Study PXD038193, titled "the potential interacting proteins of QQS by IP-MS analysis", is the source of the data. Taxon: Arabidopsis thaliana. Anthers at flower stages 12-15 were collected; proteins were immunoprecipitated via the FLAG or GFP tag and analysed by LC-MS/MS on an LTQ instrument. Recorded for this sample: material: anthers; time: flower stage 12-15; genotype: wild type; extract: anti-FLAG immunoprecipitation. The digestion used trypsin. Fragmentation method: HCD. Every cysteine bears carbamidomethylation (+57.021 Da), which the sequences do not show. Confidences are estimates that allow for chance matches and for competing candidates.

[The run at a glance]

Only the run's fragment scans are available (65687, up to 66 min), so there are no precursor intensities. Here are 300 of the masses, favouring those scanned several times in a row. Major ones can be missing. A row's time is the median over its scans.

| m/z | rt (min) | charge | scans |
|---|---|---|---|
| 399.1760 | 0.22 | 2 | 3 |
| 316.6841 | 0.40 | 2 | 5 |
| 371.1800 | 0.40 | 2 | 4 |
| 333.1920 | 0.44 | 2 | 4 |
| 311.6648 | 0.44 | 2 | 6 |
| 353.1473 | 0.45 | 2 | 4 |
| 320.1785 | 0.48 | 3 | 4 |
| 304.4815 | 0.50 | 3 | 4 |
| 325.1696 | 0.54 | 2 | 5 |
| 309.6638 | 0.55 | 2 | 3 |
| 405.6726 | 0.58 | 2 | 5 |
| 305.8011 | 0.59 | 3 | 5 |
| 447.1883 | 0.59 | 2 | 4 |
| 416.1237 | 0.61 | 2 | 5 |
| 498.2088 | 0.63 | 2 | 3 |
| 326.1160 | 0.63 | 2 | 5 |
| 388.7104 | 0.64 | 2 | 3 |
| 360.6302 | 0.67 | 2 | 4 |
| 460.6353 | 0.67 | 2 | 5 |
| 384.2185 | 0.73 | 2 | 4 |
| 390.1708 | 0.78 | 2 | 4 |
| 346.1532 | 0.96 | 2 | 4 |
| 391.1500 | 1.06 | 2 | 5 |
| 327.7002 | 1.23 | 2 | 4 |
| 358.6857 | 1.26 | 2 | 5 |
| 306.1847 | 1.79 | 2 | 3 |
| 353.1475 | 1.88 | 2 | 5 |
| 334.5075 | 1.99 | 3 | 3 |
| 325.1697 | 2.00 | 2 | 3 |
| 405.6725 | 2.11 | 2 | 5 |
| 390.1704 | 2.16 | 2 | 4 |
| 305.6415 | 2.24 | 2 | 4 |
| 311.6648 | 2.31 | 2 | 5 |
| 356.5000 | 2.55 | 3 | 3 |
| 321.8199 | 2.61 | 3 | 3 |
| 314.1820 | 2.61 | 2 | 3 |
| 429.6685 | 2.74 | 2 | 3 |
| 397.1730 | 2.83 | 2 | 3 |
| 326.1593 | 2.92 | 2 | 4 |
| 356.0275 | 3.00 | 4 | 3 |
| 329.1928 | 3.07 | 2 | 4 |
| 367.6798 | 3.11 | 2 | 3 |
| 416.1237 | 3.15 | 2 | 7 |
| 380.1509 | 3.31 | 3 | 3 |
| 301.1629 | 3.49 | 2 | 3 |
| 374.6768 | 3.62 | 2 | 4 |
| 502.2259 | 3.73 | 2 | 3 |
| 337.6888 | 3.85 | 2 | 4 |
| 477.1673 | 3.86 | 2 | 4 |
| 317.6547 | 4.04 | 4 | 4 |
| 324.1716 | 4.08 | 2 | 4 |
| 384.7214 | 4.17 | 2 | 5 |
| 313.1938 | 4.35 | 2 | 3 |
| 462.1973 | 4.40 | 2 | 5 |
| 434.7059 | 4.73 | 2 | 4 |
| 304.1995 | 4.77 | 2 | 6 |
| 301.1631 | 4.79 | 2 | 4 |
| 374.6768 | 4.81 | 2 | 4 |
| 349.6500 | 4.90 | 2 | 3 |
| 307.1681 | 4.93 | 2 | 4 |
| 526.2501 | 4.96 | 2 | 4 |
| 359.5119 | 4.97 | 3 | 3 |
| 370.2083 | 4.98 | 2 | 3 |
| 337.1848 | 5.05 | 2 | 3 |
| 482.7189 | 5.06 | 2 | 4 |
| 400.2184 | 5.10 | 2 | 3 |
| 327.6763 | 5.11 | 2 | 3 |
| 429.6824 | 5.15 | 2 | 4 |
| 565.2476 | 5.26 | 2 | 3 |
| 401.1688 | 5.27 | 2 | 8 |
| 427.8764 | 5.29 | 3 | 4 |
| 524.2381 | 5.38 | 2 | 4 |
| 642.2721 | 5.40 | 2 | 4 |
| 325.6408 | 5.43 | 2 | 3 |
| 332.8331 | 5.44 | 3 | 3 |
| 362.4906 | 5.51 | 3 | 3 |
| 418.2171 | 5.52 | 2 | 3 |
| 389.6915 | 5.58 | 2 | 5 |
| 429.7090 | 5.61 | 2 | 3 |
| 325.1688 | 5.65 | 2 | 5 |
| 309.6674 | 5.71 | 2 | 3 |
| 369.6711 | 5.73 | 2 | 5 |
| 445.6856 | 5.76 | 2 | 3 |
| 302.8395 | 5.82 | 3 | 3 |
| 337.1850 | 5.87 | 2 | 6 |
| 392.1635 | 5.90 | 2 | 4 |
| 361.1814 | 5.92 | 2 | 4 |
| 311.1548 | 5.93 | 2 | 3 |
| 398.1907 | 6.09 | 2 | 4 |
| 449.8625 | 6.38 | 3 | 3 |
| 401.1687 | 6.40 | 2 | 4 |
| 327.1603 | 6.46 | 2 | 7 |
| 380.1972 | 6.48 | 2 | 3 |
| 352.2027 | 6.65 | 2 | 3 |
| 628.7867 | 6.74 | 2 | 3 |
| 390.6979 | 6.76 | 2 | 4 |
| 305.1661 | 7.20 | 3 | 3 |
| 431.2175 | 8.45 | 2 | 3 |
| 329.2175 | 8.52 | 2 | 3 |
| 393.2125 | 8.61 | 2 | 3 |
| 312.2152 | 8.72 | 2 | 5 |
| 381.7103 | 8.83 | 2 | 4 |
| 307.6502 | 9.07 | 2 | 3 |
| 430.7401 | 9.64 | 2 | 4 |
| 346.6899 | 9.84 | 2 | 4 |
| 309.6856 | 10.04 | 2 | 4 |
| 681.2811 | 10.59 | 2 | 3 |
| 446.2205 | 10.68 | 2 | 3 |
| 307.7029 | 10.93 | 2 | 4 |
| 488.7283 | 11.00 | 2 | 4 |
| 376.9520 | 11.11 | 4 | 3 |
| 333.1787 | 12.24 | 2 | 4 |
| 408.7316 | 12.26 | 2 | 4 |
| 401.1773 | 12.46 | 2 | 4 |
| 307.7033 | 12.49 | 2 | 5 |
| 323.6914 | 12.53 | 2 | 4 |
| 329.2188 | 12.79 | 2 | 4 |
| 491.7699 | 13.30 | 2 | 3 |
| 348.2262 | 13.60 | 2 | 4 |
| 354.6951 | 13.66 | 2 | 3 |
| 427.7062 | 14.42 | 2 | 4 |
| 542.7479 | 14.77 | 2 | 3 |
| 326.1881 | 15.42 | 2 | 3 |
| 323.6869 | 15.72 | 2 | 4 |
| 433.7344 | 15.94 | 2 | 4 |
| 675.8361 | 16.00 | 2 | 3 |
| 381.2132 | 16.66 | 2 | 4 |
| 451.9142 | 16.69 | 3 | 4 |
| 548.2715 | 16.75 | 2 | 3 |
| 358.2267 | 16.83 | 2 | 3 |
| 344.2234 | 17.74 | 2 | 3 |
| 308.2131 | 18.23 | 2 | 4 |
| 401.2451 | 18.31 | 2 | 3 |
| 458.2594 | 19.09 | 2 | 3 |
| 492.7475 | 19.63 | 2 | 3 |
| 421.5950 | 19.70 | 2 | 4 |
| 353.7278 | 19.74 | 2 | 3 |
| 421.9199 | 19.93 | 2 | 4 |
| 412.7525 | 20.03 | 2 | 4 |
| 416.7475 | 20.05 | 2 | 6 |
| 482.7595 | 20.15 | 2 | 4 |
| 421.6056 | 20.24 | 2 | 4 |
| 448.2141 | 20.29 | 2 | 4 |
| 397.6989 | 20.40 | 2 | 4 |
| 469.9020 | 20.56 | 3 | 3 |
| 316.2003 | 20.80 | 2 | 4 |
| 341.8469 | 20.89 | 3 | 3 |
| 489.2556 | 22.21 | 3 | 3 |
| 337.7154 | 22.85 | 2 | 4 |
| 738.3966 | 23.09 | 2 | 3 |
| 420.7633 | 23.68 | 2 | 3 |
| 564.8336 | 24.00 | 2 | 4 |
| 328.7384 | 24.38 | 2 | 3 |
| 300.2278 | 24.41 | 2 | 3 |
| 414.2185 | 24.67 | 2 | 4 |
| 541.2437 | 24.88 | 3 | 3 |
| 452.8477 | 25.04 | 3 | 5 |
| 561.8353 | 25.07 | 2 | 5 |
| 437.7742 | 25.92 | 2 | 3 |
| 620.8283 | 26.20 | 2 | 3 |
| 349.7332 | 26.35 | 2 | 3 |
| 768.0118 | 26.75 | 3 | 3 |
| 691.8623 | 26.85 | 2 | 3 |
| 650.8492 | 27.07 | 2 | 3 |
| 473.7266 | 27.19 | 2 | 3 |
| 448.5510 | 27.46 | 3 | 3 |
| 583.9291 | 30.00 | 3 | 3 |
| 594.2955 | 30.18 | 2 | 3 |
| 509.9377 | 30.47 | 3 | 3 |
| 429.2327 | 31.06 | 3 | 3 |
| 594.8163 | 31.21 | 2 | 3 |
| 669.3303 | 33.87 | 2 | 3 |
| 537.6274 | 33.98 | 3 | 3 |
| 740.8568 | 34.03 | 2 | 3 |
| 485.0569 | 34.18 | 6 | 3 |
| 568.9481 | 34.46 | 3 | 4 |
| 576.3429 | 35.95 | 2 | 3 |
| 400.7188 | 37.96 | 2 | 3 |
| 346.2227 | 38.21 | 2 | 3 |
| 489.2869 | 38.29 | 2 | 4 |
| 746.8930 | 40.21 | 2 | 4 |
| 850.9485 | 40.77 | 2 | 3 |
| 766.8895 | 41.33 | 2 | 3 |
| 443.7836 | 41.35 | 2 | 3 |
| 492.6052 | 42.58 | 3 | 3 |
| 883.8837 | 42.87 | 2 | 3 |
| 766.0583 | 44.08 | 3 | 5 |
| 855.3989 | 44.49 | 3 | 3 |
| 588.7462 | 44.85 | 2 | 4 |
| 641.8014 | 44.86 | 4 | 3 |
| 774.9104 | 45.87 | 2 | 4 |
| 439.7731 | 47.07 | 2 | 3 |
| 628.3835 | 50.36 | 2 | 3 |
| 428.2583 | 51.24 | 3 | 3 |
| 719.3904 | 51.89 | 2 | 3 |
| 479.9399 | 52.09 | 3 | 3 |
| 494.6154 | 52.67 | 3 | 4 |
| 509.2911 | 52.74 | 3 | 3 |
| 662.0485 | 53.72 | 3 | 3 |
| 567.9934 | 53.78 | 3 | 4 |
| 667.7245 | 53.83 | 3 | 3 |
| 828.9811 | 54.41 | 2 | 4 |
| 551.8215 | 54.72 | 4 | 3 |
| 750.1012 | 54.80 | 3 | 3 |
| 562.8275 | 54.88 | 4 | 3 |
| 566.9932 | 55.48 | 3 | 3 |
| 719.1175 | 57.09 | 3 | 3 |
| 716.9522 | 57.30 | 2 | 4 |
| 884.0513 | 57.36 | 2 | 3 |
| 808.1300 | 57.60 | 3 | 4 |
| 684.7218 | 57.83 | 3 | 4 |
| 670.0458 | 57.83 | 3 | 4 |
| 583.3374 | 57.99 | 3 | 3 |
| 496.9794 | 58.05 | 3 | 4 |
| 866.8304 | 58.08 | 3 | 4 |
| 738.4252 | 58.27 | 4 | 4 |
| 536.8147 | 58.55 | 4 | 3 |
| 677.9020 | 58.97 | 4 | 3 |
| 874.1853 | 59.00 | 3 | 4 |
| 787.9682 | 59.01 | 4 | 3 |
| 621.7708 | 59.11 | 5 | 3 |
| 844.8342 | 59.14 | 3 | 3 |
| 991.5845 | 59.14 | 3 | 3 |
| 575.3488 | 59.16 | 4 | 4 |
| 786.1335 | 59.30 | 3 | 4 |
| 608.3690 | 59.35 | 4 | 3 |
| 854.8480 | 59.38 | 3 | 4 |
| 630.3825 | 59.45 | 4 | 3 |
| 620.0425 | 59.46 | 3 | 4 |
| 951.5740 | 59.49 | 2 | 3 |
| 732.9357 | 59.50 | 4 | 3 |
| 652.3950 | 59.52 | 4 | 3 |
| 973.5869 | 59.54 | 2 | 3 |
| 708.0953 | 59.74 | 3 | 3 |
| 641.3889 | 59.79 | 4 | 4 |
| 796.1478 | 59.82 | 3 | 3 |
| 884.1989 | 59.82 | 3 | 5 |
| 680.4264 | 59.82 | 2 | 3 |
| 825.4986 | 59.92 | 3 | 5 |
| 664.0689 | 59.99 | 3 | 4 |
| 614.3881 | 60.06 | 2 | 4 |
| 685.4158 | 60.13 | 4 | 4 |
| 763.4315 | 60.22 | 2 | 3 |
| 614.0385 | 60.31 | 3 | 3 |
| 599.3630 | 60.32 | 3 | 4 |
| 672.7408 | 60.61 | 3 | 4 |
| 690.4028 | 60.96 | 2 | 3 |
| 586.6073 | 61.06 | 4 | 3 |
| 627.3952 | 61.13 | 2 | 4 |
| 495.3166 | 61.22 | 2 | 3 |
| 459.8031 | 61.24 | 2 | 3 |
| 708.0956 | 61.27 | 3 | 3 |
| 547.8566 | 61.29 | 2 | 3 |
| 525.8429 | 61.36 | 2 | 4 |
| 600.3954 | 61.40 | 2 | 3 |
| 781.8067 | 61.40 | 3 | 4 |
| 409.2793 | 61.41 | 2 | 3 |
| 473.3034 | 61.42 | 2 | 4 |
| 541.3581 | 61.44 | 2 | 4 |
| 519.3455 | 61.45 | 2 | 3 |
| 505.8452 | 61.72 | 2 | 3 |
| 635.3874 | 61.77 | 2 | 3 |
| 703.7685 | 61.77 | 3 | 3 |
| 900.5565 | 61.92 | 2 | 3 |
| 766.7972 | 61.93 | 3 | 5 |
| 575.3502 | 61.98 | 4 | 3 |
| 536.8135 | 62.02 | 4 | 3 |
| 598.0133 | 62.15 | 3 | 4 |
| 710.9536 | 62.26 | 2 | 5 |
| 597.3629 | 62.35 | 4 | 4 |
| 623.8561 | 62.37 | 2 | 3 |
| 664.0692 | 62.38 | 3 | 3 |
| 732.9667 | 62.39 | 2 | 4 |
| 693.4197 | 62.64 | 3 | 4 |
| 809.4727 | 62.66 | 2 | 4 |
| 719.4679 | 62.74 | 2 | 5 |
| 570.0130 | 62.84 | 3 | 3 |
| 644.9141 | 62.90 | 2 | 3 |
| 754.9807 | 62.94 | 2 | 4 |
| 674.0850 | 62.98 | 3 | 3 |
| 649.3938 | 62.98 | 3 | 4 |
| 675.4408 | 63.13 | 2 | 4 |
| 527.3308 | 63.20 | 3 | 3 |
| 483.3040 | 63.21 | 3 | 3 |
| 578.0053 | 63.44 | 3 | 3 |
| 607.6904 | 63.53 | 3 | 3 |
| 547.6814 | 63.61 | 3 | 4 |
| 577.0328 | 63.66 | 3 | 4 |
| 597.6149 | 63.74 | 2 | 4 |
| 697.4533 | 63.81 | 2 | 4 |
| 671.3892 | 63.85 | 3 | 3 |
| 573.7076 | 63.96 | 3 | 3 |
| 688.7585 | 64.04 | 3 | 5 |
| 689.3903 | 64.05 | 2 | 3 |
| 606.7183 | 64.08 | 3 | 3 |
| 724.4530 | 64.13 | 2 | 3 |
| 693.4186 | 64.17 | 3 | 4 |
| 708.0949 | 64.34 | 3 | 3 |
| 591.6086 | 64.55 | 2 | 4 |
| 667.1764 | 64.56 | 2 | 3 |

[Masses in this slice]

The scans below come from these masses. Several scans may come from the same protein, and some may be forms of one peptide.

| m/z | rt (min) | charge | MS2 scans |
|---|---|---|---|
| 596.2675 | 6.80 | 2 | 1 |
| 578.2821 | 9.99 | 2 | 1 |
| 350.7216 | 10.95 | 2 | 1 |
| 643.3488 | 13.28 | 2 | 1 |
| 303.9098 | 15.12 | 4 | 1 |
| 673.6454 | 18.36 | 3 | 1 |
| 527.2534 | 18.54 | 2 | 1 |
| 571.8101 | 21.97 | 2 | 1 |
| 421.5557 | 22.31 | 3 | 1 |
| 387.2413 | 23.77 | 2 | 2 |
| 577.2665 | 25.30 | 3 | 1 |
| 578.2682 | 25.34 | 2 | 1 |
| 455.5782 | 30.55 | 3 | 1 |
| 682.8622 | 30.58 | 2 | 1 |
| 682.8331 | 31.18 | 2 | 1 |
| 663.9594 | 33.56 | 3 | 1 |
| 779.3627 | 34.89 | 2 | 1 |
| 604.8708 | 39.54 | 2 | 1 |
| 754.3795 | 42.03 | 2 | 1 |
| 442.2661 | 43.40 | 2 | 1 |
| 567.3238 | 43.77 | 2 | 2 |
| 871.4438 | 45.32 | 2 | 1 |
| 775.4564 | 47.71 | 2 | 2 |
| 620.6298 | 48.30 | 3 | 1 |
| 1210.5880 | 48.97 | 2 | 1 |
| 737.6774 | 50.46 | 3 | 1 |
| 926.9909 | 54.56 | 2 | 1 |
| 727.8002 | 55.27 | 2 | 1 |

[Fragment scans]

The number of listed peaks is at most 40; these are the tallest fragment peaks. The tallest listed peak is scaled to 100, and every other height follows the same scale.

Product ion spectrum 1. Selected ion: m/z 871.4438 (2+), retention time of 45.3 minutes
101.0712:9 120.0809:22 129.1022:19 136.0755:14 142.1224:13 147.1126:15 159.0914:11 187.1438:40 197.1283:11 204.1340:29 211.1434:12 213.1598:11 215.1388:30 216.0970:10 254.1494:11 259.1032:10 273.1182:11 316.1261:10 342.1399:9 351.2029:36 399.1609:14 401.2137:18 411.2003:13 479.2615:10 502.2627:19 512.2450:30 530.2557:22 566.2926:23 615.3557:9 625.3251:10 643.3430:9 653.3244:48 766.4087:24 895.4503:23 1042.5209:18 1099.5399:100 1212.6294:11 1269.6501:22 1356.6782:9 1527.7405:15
Identified fragments: 147.1126 [y1 +K], 204.1340 [y2 +G], 351.2029 [y3 +F], 479.2615 [y4 +Q], 566.2926 [y5 +S], 653.3244 [y6 +S], 766.4087 [y7 +I], 895.4503 [y8 +E], 1042.5209 [y9 +F], 1099.5399 [y10 +G], 1212.6294 [y11 +I], 1269.6501 [y12 +G], 1356.6782 [y13 +S], 1527.7405 [y16 +GGG], 215.1388 [b2 +IT], 530.2557 [b7], 643.3430 [b8 +I], 129.1022 [y1-H2O], 197.1283 [b2-H2O], 254.1494 [b3-H2O], 512.2450 [b7-H2O], 625.3251 [b8-H2O], 187.1438 [a2], 502.2627 [a7], 216.0970 [SQ internal], 259.1032 [GGGS internal], 273.1182 [TGGG internal], 101.0712 [imm Q], 120.0809 [imm F]
What it could be:
- ITGGGSGIGFEISSQFGK, probability 99%
Source protein: Peroxisomal 2,4-dienoyl-CoA reductase [(3E)-enoyl-CoA-producing] (At3g12800, Q9LTV6)

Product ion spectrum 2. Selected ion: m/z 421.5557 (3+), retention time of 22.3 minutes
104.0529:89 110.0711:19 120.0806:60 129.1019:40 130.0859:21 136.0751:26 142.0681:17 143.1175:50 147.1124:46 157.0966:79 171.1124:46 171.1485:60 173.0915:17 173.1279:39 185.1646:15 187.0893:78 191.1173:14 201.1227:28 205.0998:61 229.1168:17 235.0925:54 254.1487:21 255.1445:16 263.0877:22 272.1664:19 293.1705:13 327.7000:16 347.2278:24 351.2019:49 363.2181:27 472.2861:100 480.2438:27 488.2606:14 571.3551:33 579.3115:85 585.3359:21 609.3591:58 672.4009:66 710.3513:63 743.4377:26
Identified fragments: 147.1124 [y1 +K], 351.2019 [y3 +FG], 488.2606 [y4 +H], 129.1019 [y1-H2O], 130.0859 [y1-NH3], 171.1485 [a2], 110.0711 [imm H], 120.0806 [imm F]
What it could be:
- VVEATFQHFGK, probability 90%
Source protein: Peroxisomal 2,4-dienoyl-CoA reductase [(3E)-enoyl-CoA-producing] (At3g12800, Q9LTV6)

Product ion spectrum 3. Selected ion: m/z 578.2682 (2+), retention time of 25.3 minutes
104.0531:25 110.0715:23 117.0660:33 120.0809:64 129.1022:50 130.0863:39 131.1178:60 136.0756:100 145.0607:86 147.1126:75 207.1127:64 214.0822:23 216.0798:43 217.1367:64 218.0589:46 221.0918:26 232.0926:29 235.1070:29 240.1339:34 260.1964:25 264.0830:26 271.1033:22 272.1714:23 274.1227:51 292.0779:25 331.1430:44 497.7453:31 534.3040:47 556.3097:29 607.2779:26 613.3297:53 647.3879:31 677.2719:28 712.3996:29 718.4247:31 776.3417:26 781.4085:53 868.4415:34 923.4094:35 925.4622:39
Identified fragments: 147.1126 [y1 +K], 129.1022 [y1-H2O], 130.0863 [y1-NH3], 110.0715 [imm H]
What it could be:
- DAQHVEEAEK, probability 50%
Source protein: Large ribosomal subunit protein uL1z (RPL10AA, Q8VZB9) (or a close relative), if the peptide is right

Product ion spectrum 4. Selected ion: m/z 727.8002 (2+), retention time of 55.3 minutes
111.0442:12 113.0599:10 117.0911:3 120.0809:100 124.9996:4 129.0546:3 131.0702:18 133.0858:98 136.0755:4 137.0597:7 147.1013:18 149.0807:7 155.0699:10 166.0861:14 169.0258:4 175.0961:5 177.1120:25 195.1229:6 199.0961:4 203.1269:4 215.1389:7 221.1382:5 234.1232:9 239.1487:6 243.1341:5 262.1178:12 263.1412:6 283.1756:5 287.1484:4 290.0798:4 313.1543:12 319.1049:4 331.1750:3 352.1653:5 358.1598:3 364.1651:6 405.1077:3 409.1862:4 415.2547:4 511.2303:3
Identified fragments: 166.0861 [y1 +F], 313.1543 [y2 +F], 243.1341 [b2 +LE], 358.1598 [b3 +D], 409.1862 [y3-H2O], 215.1389 [a2], 405.1077 [EDC internal], 120.0809 [imm F]
What it could be:
- LEDCESFFNFF, probability 55%
Source protein: Nucleosome assembly protein 1;1 (NAP1;1, Q9SZI2), if the peptide is right

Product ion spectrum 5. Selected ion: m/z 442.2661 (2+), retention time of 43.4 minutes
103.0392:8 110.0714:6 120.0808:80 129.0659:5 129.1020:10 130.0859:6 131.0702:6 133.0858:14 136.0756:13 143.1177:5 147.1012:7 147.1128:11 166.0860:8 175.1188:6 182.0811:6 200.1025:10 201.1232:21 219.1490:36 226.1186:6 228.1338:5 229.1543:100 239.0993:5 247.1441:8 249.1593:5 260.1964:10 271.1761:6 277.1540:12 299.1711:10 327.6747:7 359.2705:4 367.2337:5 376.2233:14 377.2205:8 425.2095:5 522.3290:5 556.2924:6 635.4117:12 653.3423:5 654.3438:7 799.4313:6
Identified fragments: 229.1543 [y2 +PL], 129.0659 [b2 +AG], 200.1025 [b3 +A], 299.1711 [b4 +V], 271.1761 [a4], 228.1338 [GAV internal]
What it could be:
- AGAVVSGIPL, probability 60%
Source protein: Bifunctional enolase 2/transcriptional activator (ENO2, P25696), if the peptide is right

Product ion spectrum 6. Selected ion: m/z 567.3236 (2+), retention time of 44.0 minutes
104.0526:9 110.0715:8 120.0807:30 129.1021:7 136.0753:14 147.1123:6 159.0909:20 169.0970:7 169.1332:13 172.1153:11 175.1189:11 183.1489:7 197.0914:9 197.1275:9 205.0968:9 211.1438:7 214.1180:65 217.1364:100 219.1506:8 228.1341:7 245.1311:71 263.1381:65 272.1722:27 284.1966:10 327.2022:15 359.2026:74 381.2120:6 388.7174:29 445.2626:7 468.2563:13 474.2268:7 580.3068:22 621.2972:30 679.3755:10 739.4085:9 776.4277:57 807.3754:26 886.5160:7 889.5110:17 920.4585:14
Identified fragments: 147.1123 [y1 +K], 381.2120 [y3 +SF], 580.3068 [y6 +GAA], 679.3755 [y7 +V], 776.4277 [y8 +P], 388.7174 [y8²⁺], 889.5110 [y9 +L], 445.2626 [y9²⁺], 245.1311 [b2 +MI], 129.1021 [y1-H2O], 217.1364 [a2], 169.1332 [PV-CO internal], 183.1489 [LP-CO internal], 197.1275 [PV internal], 211.1438 [LP internal], 228.1341 [VGA internal], 104.0526 [imm M], 120.0807 [imm F]
What it could be:
- MILPVGAASFK, probability 99%
Source protein: Bifunctional enolase 2/transcriptional activator (ENO2, P25696)

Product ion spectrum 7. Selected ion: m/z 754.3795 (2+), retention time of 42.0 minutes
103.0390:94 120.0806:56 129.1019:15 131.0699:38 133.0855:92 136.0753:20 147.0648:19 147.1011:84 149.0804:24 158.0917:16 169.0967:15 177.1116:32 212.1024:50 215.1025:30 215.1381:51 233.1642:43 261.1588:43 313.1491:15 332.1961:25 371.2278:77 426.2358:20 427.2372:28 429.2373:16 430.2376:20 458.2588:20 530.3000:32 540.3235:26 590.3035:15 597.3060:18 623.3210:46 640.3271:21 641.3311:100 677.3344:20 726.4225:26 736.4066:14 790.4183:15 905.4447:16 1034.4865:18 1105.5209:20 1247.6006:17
Identified fragments: 590.3035 [y5], 677.3344 [y6 +S], 790.4183 [y7 +L], 905.4447 [y8 +D], 1034.4865 [y9 +E], 1105.5209 [y10 +A], 1247.6006 [y12 +AA], 261.1588 [b2 +FL], 332.1961 [b3 +A], 158.0917 [y1-NH3], 233.1642 [a2], 120.0806 [imm F]
What it could be:
- FLAAAEDLSPNGFR, probability 99%
Source protein: Peroxisomal 2,4-dienoyl-CoA reductase [(3E)-enoyl-CoA-producing] (At3g12800, Q9LTV6)

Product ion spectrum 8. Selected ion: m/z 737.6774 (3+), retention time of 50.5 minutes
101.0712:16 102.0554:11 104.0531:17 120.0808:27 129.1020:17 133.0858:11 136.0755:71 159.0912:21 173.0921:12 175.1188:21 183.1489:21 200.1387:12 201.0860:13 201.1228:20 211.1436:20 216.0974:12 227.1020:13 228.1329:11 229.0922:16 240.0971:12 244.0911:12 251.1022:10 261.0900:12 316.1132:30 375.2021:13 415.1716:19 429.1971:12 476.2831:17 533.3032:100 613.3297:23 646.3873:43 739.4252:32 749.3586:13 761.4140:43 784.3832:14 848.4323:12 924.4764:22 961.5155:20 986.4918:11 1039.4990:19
Identified fragments: 175.1188 [y1 +R], 476.2831 [y4 +STI], 533.3032 [y5 +G], 646.3873 [y6 +I], 761.4140 [y7 +D], 924.4764 [y8 +Y], 1039.4990 [y9 +D], 201.0860 [b2 +AE], 316.1132 [b3 +D], 429.1971 [b4 +L], 784.3832 [b7 +QNL], 173.0921 [a2], 200.1387 [NL-CO internal], 216.0974 [QD-CO internal], 228.1329 [NL internal], 244.0911 [QD internal], 261.0900 [ME internal], 101.0712 [imm Q], 102.0554 [imm E], 104.0531 [imm M], 136.0755 [imm Y]
What it could be:
- AEDLQNLMEQDYDIGSTIR, probability 99%
Source protein: Nucleosome assembly protein 1;1 (NAP1;1, Q9SZI2)

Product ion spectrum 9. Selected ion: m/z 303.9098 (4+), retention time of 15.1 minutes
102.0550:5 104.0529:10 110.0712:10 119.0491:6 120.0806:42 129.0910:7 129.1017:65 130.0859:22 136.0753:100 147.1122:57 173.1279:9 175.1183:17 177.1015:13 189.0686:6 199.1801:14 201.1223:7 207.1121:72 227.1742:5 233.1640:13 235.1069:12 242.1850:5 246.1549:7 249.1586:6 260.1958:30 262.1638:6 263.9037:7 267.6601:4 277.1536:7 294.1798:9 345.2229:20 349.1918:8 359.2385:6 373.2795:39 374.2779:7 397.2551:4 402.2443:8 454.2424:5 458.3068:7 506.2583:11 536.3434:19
Identified fragments: 147.1122 [y1 +K], 260.1958 [y2 +L], 397.2551 [y3 +H], 267.6601 [y4²⁺ +H], 349.1918 [y5²⁺ +Y], 189.0686 [b2 +MG], 129.1017 [y1-H2O], 130.0859 [y1-NH3], 242.1850 [y2-H2O], 454.2424 [y7-H2O²⁺], 102.0550 [imm E], 104.0529 [imm M], 110.0712 [imm H], 136.0753 [imm Y]
What it could be:
- MGVEVYHHLK, probability 99%
Source protein: Bifunctional enolase 2/transcriptional activator (ENO2, P25696)

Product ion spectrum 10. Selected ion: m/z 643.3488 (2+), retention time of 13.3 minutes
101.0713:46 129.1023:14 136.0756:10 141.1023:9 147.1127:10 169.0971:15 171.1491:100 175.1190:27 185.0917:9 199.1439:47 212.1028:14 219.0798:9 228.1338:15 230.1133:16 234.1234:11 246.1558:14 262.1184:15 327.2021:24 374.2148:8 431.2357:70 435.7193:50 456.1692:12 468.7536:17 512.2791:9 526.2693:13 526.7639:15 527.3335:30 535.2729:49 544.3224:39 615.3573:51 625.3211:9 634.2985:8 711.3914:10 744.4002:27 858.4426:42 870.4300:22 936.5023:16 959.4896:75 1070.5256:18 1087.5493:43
Identified fragments: 175.1190 [y1 +R], 246.1558 [y2 +A], 374.2148 [y3 +Q], 431.2357 [y4 +G], 544.3224 [y5 +L], 615.3573 [y6 +A], 744.4002 [y7 +E], 858.4426 [y8 +N], 959.4896 [y9 +T], 1087.5493 [y10 +Q], 199.1439 [b2 +VV], 327.2021 [b3 +Q], 1070.5256 [y10-NH3], 535.2729 [y10-H2O²⁺], 171.1491 [a2], 212.1028 [QT-H2O internal], 228.1338 [VQ internal], 230.1133 [QT internal], 101.0713 [imm Q]
What it could be:
- VVQTNEALGQAR, probability 99%
Source protein: N-terminal acetyltransferase A complex auxiliary subunit NAA15 (NAA15, Q8VZM1)

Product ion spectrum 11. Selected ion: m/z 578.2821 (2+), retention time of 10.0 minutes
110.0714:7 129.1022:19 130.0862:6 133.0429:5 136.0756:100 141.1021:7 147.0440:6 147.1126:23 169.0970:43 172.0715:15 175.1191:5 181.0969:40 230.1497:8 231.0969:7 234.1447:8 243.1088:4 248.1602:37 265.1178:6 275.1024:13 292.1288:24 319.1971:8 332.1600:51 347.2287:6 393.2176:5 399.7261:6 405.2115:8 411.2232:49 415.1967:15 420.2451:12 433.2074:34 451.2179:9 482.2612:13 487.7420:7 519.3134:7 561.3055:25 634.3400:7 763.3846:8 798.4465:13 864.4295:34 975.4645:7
Identified fragments: 147.1126 [y1 +K], 248.1602 [y2 +T], 319.1971 [y3 +A], 420.2451 [y4 +T], 519.3134 [y5 +V], 634.3400 [y6 +D], 763.3846 [y7 +E], 864.4295 [y8 +T], 292.1288 [b2 +YQ], 129.1022 [y1-H2O], 130.0862 [y1-NH3], 230.1497 [y2-H2O], 975.4645 [y9-NH3], 487.7420 [y9-H2O²⁺], 275.1024 [b2-NH3], 231.0969 [TE internal], 136.0756 [imm Y]
What it could be:
- YQTEDVTATK, probability 99%
Source protein: DEAD-box ATP-dependent RNA helicase 6 (RH6, Q94BV4)

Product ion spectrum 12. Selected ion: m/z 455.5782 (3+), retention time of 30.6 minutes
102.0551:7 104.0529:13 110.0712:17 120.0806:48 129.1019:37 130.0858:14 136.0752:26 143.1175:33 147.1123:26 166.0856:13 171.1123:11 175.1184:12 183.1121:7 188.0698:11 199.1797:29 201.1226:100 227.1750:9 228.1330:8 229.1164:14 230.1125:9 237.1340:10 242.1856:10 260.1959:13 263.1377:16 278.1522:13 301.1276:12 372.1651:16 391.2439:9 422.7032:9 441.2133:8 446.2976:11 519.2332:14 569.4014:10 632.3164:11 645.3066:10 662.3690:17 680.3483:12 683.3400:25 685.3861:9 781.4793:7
Identified fragments: 147.1123 [y1 +K], 260.1959 [y2 +I], 446.2976 [y4 +SV], 662.3690 [y6 +SE], 301.1276 [b2 +YH], 372.1651 [b3 +A], 519.2332 [b4 +F], 632.3164 [b5 +L], 129.1019 [y1-H2O], 130.0858 [y1-NH3], 242.1856 [y2-H2O], 102.0551 [imm E], 110.0712 [imm H], 120.0806 [imm F], 136.0752 [imm Y]
What it could be:
- YHAFLASESVIK, probability 99%
Source protein: Large ribosomal subunit protein uL1z (RPL10AA, Q8VZB9) (or a close relative)

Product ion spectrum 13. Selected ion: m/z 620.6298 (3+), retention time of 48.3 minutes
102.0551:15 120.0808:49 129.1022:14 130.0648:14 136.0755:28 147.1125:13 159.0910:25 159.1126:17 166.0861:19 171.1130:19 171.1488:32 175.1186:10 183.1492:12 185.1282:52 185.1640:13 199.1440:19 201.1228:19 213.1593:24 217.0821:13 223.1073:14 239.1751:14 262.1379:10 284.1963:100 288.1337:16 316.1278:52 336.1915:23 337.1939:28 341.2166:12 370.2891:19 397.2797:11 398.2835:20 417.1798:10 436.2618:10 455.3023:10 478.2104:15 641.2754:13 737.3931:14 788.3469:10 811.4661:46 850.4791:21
Identified fragments: 147.1125 [y1 +K], 262.1379 [y2 +D], 478.2104 [y4 +SE], 641.2754 [y5 +Y], 788.3469 [y6 +F], 199.1440 [b2 +VV], 129.1022 [y1-H2O], 171.1488 [a2], 417.1798 [IGMD internal], 102.0551 [imm E], 120.0808 [imm F], 136.0755 [imm Y]
What it could be:
- VVIGMDVAASEFYSEDK, probability 90%
Source protein: Bifunctional enolase 2/transcriptional activator (ENO2, P25696)

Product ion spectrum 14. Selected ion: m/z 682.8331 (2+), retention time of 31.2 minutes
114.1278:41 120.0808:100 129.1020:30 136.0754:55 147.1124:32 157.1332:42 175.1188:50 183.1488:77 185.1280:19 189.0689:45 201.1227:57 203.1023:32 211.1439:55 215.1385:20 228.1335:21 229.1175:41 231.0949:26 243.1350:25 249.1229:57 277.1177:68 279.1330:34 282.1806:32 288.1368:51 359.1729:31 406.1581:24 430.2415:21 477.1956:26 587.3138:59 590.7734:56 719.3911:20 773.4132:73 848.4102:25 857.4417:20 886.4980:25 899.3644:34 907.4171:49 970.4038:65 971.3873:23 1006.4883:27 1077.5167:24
Identified fragments: 147.1124 [y1 +K], 907.4171 [y8], 1006.4883 [y9 +V], 1077.5167 [y10 +A], 189.0689 [b2 +MG], 288.1368 [b3 +V], 359.1729 [b4 +A], 129.1020 [y1-H2O]
What it could be:
- MGVAVGNLSMEEK, probability 90%
Source protein: Large ribosomal subunit protein uL1z (RPL10AA, Q8VZB9) (or a close relative)

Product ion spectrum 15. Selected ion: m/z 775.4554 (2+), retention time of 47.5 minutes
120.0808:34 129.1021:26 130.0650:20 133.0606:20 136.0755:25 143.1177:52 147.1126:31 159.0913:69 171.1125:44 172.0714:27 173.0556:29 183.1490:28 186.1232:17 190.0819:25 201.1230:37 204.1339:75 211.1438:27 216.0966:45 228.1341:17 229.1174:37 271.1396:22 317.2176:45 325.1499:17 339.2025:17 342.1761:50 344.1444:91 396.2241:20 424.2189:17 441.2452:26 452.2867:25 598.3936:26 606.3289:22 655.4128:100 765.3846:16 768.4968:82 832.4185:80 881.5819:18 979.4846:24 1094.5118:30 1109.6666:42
Identified fragments: 147.1126 [y1 +K], 204.1339 [y2 +G], 317.2176 [y3 +I], 598.3936 [y6 +PAL], 655.4128 [y7 +G], 768.4968 [y8 +I], 881.5819 [y9 +I], 1109.6666 [y11 +NN], 171.1125 [b2 +AV], 228.1341 [b3 +G], 342.1761 [b4 +N], 441.2452 [b5 +V], 129.1021 [y1-H2O], 186.1232 [y2-H2O], 325.1499 [b4-NH3], 424.2189 [b5-NH3], 765.3846 [b8-NH3], 143.1177 [a2], 172.0714 [GN internal], 271.1396 [VGN internal], 339.2025 [IGPA internal], 452.2867 [PALIG internal]
What it could be:
- AVGNVNNIIGPALIGK, probability 99%
Source protein: Bifunctional enolase 2/transcriptional activator (ENO2, P25696)
Probable second peptide in the scan: LDDIDFPEGPFGTK/2 at m/z 775.87, with 229.1174 [b2], 344.1444 [b3], 832.4185 [y8], 979.4846 [y9], 1094.5118 [y10]

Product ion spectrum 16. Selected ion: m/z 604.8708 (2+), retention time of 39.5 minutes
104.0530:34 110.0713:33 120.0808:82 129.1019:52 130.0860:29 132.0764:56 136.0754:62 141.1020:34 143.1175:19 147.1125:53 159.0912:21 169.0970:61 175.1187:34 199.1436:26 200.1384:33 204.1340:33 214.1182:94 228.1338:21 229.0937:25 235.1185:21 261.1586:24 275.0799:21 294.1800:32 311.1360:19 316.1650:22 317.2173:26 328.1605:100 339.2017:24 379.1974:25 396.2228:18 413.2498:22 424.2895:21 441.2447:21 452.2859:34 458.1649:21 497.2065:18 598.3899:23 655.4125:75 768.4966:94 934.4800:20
Against scan 15, this peptide measures about 341.17 Da lighter. Recurring here: scan 15's y1, y2, y3, y6, y7 and y8.
Identified fragments: 147.1125 [y1 +K], 204.1340 [y2 +G], 317.2173 [y3 +I], 598.3899 [y6 +PAL], 655.4125 [y7 +G], 768.4966 [y8 +I], 214.1182 [b2 +VN], 328.1605 [b3 +N], 441.2447 [b4 +I], 129.1019 [y1-H2O], 130.0860 [y1-NH3], 311.1360 [b3-NH3], 413.2498 [a4], 339.2017 [IGPA internal], 452.2859 [PALIG internal]
What it could be:
- VNNIIGPALIGK, probability 99%
Source protein: Bifunctional enolase 2/transcriptional activator (ENO2, P25696)

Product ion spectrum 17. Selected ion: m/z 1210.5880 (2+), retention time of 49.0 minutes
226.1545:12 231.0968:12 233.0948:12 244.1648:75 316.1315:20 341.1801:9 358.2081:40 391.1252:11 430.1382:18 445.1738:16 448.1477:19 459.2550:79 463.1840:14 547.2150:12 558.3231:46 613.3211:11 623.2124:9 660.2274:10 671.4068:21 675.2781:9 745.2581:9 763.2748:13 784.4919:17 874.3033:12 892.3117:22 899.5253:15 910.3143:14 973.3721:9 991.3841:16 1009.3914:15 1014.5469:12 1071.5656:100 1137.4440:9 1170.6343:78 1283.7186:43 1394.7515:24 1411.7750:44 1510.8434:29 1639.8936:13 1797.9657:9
Identified fragments: 244.1648 [y2 +PK], 358.2081 [y3 +N], 459.2550 [y4 +T], 558.3231 [y5 +V], 671.4068 [y6 +L], 784.4919 [y7 +L], 899.5253 [y8 +D], 1014.5469 [y9 +D], 1071.5656 [y10 +G], 1170.6343 [y11 +V], 1283.7186 [y12 +I], 1411.7750 [y13 +Q], 1510.8434 [y14 +V], 1639.8936 [y15 +E], 1797.9657 [y17 +GT], 233.0948 [b2 +MT], 463.1840 [b4 +TE], 623.2124 [b5 +C], 1009.3914 [b9], 1137.4440 [b10 +Q], 226.1545 [y2-H2O], 341.1801 [y3-NH3], 1394.7515 [y13-NH3], 316.1315 [b3-H2O], 445.1738 [b4-H2O], 763.2748 [b7-H2O], 892.3117 [b8-H2O], 991.3841 [b9-H2O], 231.0968 [TE internal], 391.1252 [TEC internal], 448.1477 [TECG internal]
What it could be:
- MTTECGTEVQIVGDDLLVTNPK, probability 99%
Source protein: Bifunctional enolase 2/transcriptional activator (ENO2, P25696)

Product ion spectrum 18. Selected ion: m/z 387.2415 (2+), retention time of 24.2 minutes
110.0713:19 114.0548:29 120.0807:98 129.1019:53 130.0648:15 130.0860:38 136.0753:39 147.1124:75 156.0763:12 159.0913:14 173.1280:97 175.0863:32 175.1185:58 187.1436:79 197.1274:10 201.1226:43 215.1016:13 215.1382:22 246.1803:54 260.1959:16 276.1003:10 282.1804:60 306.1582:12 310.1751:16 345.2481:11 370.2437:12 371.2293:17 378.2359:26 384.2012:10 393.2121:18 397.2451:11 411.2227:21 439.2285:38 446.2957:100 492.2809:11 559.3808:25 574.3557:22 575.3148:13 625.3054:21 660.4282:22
Identified fragments: 147.1124 [y1 +K], 246.1803 [y2 +V], 345.2481 [y3 +V], 446.2957 [y4 +T], 559.3808 [y5 +I], 660.4282 [y6 +T], 114.0548 [b1 +(+42.01)-A], 215.1016 [b2 +T], 129.1019 [y1-H2O], 130.0860 [y1-NH3], 215.1382 [y4-NH3²⁺], 310.1751 [b3-H2O], 411.2227 [b4-H2O], 378.2359 [precursor-H2O²⁺]
What it could be:
- (+42.01)-ATITVVK, probability 99%
Source protein: Bifunctional enolase 2/transcriptional activator (ENO2, P25696) (or a close relative)

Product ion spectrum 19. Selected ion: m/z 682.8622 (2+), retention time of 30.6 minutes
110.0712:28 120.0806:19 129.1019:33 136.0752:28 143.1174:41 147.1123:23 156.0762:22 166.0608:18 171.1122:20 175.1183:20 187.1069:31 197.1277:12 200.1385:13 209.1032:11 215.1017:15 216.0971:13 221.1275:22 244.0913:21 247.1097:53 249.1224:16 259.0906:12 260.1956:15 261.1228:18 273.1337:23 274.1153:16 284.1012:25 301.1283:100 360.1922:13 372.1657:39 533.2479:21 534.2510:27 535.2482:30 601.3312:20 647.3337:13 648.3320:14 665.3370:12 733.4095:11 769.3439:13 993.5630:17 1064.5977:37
The same neutral mass as scan 12, in a different charge state and at about the same time. Recurring here: scan 12's b2, b3, y1 and y2.
Identified fragments: 147.1123 [y1 +K], 260.1956 [y2 +I], 733.4095 [y7], 993.5630 [y9 +FL], 1064.5977 [y10 +A], 601.3312 [y11²⁺ +H], 301.1283 [b2 +YH], 372.1657 [b3 +A], 129.1019 [y1-H2O], 273.1337 [a2], 110.0712 [imm H], 120.0806 [imm F], 136.0752 [imm Y]
What it could be:
- YHAFLASESVIK, probability 99%
Source protein: Large ribosomal subunit protein uL1z (RPL10AA, Q8VZB9) (or a close relative)

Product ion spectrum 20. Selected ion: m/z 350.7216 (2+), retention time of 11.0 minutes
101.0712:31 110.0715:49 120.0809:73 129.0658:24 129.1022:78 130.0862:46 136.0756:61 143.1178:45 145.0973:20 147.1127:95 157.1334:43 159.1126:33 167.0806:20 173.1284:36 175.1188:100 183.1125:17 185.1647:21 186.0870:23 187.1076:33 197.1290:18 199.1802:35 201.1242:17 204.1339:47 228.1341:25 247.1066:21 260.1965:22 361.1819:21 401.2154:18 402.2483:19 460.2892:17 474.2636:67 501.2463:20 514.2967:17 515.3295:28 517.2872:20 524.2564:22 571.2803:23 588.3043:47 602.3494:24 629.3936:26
Identified fragments: 147.1127 [y1 +K], 260.1965 [y2 +L], 629.3936 [y6], 129.0658 [b2 +AG], 129.1022 [y1-H2O], 130.0862 [y1-NH3], 101.0712 [a2]
What it could be:
- AGQLALK, probability 95%
Source protein: Thiamine thiazole synthase, chloroplastic (THI1, Q38814)

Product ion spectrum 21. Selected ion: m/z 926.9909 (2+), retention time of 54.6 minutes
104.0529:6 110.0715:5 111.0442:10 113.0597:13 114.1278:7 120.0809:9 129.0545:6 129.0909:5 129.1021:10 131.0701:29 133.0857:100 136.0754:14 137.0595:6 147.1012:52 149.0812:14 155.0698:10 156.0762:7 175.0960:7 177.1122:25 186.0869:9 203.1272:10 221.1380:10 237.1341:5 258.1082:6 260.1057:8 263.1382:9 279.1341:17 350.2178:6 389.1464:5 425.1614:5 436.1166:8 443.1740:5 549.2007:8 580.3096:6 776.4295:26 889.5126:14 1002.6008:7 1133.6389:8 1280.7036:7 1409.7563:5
Against scan 6, this peptide measures about 719.33 Da heavier. Shared peaks include that scan's y6, y8 and y9.
Identified fragments: 580.3096 [y6], 776.4295 [y8 +PV], 889.5126 [y9 +L], 1002.6008 [y10 +I], 1133.6389 [y11 +M], 1280.7036 [y12 +F], 1409.7563 [y13 +E], 129.1021 [y1-H2O], 104.0529 [imm M], 120.0809 [imm F]
What it could be:
- LAMQEFMILPVGAASFK, probability 90%
Source protein: Bifunctional enolase 2/transcriptional activator (ENO2, P25696)

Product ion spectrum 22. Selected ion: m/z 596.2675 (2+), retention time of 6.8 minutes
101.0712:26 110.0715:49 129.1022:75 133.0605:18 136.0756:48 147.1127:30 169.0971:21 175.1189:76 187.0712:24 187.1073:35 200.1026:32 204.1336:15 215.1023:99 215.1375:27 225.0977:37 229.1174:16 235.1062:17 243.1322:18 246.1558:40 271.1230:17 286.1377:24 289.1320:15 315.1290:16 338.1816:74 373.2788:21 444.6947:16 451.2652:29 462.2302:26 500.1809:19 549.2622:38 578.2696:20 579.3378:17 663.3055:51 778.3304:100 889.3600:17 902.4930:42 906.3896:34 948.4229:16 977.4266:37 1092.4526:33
Identified fragments: 175.1189 [y1 +R], 246.1558 [y2 +A], 462.2302 [y4 +SE], 549.2622 [y5 +S], 663.3055 [y6 +N], 778.3304 [y7 +D], 906.3896 [y8 +Q], 977.4266 [y9 +A], 1092.4526 [y10 +D], 215.1023 [b2 +VD], 286.1377 [b3 +A], 889.3600 [y8-NH3], 444.6947 [y8-H2O²⁺], 187.1073 [a2], 187.0712 [DA internal], 200.1026 [AQ internal], 315.1290 [DAQ internal], 101.0712 [imm Q]
What it could be:
- VDAQDNSSEAR, probability 99%
Source protein: Vesicle-associated protein 1-2 (PVA12, Q9SHC8)

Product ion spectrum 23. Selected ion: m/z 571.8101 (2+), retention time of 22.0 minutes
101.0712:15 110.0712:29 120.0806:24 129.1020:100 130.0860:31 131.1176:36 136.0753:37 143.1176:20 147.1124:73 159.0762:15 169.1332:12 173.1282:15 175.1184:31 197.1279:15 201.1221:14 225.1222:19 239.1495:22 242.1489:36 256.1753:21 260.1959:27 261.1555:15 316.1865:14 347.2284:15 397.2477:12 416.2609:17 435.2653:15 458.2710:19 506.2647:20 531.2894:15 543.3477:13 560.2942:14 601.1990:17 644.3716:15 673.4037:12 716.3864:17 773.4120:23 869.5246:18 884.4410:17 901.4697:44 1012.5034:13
Identified fragments: 175.1184 [y1 +R], 416.2609 [y3 +QL], 531.2894 [y4 +D], 644.3716 [y5 +L], 773.4120 [y6 +E], 901.4697 [y7 +Q], 242.1489 [b2 +LQ], 884.4410 [y7-NH3], 1012.5034 [y8-NH3], 506.2647 [y8-H2O²⁺], 225.1222 [b2-NH3], 101.0712 [imm Q]
What it could be:
- LQQELDQLR, probability 99%
Source protein: Vesicle-associated protein 1-2 (PVA12, Q9SHC8)

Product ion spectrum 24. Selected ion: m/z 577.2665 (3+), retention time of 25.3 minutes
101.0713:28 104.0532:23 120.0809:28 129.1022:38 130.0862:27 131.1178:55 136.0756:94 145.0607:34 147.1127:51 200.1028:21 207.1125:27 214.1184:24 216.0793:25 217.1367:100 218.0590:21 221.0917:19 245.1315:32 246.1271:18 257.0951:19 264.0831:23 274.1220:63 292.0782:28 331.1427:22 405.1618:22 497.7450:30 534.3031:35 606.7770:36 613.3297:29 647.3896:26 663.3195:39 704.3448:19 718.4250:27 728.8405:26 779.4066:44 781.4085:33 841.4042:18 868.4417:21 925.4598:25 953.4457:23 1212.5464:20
Identified fragments: 147.1127 [y1 +K], 704.3448 [y6], 841.4042 [y7 +H], 1212.5464 [y11], 606.7770 [y11²⁺], 663.3195 [y12²⁺ +L], 728.8405 [y13²⁺ +M], 274.1220 [b2 +IC], 405.1618 [b3 +M], 129.1022 [y1-H2O], 130.0862 [y1-NH3], 246.1271 [a2], 101.0713 [imm Q], 104.0532 [imm M]
What it could be:
- ICMLGDAQHVEEAEK, probability 90%
Source protein: Large ribosomal subunit protein uL1z (RPL10AA, Q8VZB9) (or a close relative)

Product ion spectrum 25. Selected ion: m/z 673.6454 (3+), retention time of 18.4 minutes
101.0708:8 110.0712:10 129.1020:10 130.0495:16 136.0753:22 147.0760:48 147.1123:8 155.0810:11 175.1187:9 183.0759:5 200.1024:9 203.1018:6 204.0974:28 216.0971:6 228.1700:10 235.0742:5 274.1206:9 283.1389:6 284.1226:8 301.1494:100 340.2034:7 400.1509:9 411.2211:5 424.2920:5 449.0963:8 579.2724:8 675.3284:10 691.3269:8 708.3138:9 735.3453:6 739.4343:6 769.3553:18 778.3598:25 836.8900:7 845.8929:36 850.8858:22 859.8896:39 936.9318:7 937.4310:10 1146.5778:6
Identified fragments: nothing assigned
What it could be: not identified

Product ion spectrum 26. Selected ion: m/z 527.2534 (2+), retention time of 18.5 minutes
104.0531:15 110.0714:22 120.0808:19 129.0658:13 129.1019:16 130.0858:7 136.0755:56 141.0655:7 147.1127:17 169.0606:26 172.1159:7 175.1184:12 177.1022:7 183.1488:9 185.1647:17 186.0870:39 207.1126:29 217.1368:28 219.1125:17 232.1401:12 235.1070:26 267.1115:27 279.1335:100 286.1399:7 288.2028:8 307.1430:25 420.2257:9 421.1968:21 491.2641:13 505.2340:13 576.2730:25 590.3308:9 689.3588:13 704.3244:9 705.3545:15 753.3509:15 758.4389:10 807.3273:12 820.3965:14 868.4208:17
Identified fragments: 147.1127 [y1 +K], 307.1430 [y2 +C], 420.2257 [y3 +L], 491.2641 [y4 +A], 590.3308 [y5 +V], 705.3545 [y6 +D], 868.4208 [y7 +Y], 186.0870 [b2 +GQ], 129.1019 [y1-H2O], 130.0858 [y1-NH3], 169.0606 [b2-NH3], 286.1399 [DVA internal], 136.0755 [imm Y]
What it could be:
- GQYDVALCK, probability 99%
Source protein: N-terminal acetyltransferase A complex auxiliary subunit NAA15 (NAA15, Q8VZM1)

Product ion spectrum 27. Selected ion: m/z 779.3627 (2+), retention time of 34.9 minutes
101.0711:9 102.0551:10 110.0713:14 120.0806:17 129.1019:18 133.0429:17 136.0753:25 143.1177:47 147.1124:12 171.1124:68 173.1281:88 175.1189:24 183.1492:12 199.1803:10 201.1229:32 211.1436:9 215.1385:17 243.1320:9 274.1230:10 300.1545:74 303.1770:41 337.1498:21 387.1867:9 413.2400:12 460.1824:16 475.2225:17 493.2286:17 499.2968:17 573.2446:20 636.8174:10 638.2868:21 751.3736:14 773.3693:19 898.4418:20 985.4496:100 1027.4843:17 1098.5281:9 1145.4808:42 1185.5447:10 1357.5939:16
Identified fragments: 175.1189 [y1 +R], 499.2968 [y4 +PLN], 773.3693 [y6 +CN], 387.1867 [y6²⁺], 985.4496 [y8 +PD], 493.2286 [y8²⁺], 1145.4808 [y9 +C], 573.2446 [y9²⁺], 171.1124 [b2 +GI], 300.1545 [b3 +E], 413.2400 [b4 +I], 143.1177 [a2], 183.1492 [PL-CO internal], 211.1436 [PL internal], 215.1385 [IE-CO internal], 243.1320 [IE internal], 274.1230 [IC internal], 102.0551 [imm E], 133.0429 [imm C(cam)]
What it could be:
- GIEICPDCNPLNR, probability 99%
Source protein: Patatin (At1g33270, A0A178W4A0)

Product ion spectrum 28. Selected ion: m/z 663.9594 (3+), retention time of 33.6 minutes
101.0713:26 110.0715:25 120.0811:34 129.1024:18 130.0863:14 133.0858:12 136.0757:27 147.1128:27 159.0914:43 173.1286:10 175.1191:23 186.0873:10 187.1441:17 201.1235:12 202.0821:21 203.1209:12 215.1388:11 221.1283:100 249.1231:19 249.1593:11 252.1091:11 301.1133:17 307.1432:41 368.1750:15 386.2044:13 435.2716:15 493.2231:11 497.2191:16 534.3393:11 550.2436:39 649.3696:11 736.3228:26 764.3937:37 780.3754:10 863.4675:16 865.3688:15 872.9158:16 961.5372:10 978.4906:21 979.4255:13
Identified fragments: 147.1128 [y1 +K], 307.1432 [y2 +C], 493.2231 [y3 +W], 550.2436 [y4 +G], 736.3228 [y5 +W], 865.3688 [y6 +E], 368.1750 [b3 +MVH], 497.2191 [b4 +E], 129.1024 [y1-H2O], 130.0863 [y1-NH3], 203.1209 [a2], 101.0713 [imm Q], 110.0715 [imm H], 159.0914 [imm W]
What it could be:
- MVHELDGTQNEWGWCK, probability 99%
Source protein: Bifunctional enolase 2/transcriptional activator (ENO2, P25696)

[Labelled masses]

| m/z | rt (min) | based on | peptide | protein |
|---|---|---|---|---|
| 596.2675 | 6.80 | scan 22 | VDAQDNSSEAR | PVA12 |
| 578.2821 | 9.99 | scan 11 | YQTEDVTATK | RH6 |
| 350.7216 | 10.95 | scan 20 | AGQLALK | THI1 |
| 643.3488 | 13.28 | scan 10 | VVQTNEALGQAR | NAA15 |
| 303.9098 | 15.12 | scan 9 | MGVEVYHHLK | ENO2 |
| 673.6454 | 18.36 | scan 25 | unlabelled | - |
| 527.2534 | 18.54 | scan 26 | GQYDVALCK | NAA15 |
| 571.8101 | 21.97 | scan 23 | LQQELDQLR | PVA12 |
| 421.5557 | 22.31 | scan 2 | VVEATFQHFGK | At3g12800 |
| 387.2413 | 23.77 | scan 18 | (+42.01)-ATITVVK | ENO2 (or a close relative) |
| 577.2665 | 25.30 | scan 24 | ICMLGDAQHVEEAEK | RPL10AA (or a close relative) |
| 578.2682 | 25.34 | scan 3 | DAQHVEEAEK (uncertain) | RPL10AA (or a close relative), if the peptide is right |
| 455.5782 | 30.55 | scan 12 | YHAFLASESVIK | RPL10AA (or a close relative) |
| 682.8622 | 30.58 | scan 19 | YHAFLASESVIK | RPL10AA (or a close relative) |
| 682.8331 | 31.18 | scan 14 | MGVAVGNLSMEEK | RPL10AA (or a close relative) |
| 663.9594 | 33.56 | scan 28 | MVHELDGTQNEWGWCK | ENO2 |
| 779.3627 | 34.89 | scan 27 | GIEICPDCNPLNR | Patatin (A0A178W4A0) |
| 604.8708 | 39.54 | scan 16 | VNNIIGPALIGK | ENO2 |
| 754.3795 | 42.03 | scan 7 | FLAAAEDLSPNGFR | At3g12800 |
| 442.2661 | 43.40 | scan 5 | AGAVVSGIPL (uncertain) | ENO2, if the peptide is right |
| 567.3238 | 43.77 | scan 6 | MILPVGAASFK | ENO2 |
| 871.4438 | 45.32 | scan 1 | ITGGGSGIGFEISSQFGK | At3g12800 |
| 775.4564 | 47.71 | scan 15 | AVGNVNNIIGPALIGK | ENO2 |
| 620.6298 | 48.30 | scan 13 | VVIGMDVAASEFYSEDK | ENO2 |
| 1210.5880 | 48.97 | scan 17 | MTTECGTEVQIVGDDLLVTNPK | ENO2 |
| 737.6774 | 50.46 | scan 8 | AEDLQNLMEQDYDIGSTIR | NAP1;1 |
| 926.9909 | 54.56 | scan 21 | LAMQEFMILPVGAASFK | ENO2 |
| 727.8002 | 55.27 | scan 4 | LEDCESFFNFF (uncertain) | NAP1;1, if the peptide is right |

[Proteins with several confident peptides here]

- Scans 1, 2 and 7: 3 peptides of Peroxisomal 2,4-dienoyl-CoA reductase [(3E)-enoyl-CoA-producing] (At3g12800, Q9LTV6). These scans cover residues 17-34, 79-89 and 101-114 of its 298 residues.
- Scans 6, 9, 13, 15, 16, 17, 18, 21 and 28: 9 peptides of Bifunctional enolase 2/transcriptional activator (ENO2, P25696). These scans cover residues 2-8, 66-81, 93-108, 168-184, 189-198, 245-261 and 314-335 of its 444 residues. 1 of the peptides could also come from a close relative. Scan 5 may belong here too.
- Scans 10 and 26: 2 peptides of N-terminal acetyltransferase A complex auxiliary subunit NAA15 (NAA15, Q8VZM1). These scans cover residues 394-402 and 795-806 of its 897 residues.
- Scans 12, 14, 19 and 24: 3 peptides of Large ribosomal subunit protein uL1z (RPL10AA, Q8VZB9). These scans cover residues 64-78, 106-117 and 164-176 of its 216 residues. Each could also come from a close relative. Scan 3 may belong here too.
- Scans 22 and 23: 2 peptides of Vesicle-associated protein 1-2 (PVA12, Q9SHC8). These scans cover residues 168-178 and 198-206 of its 239 residues.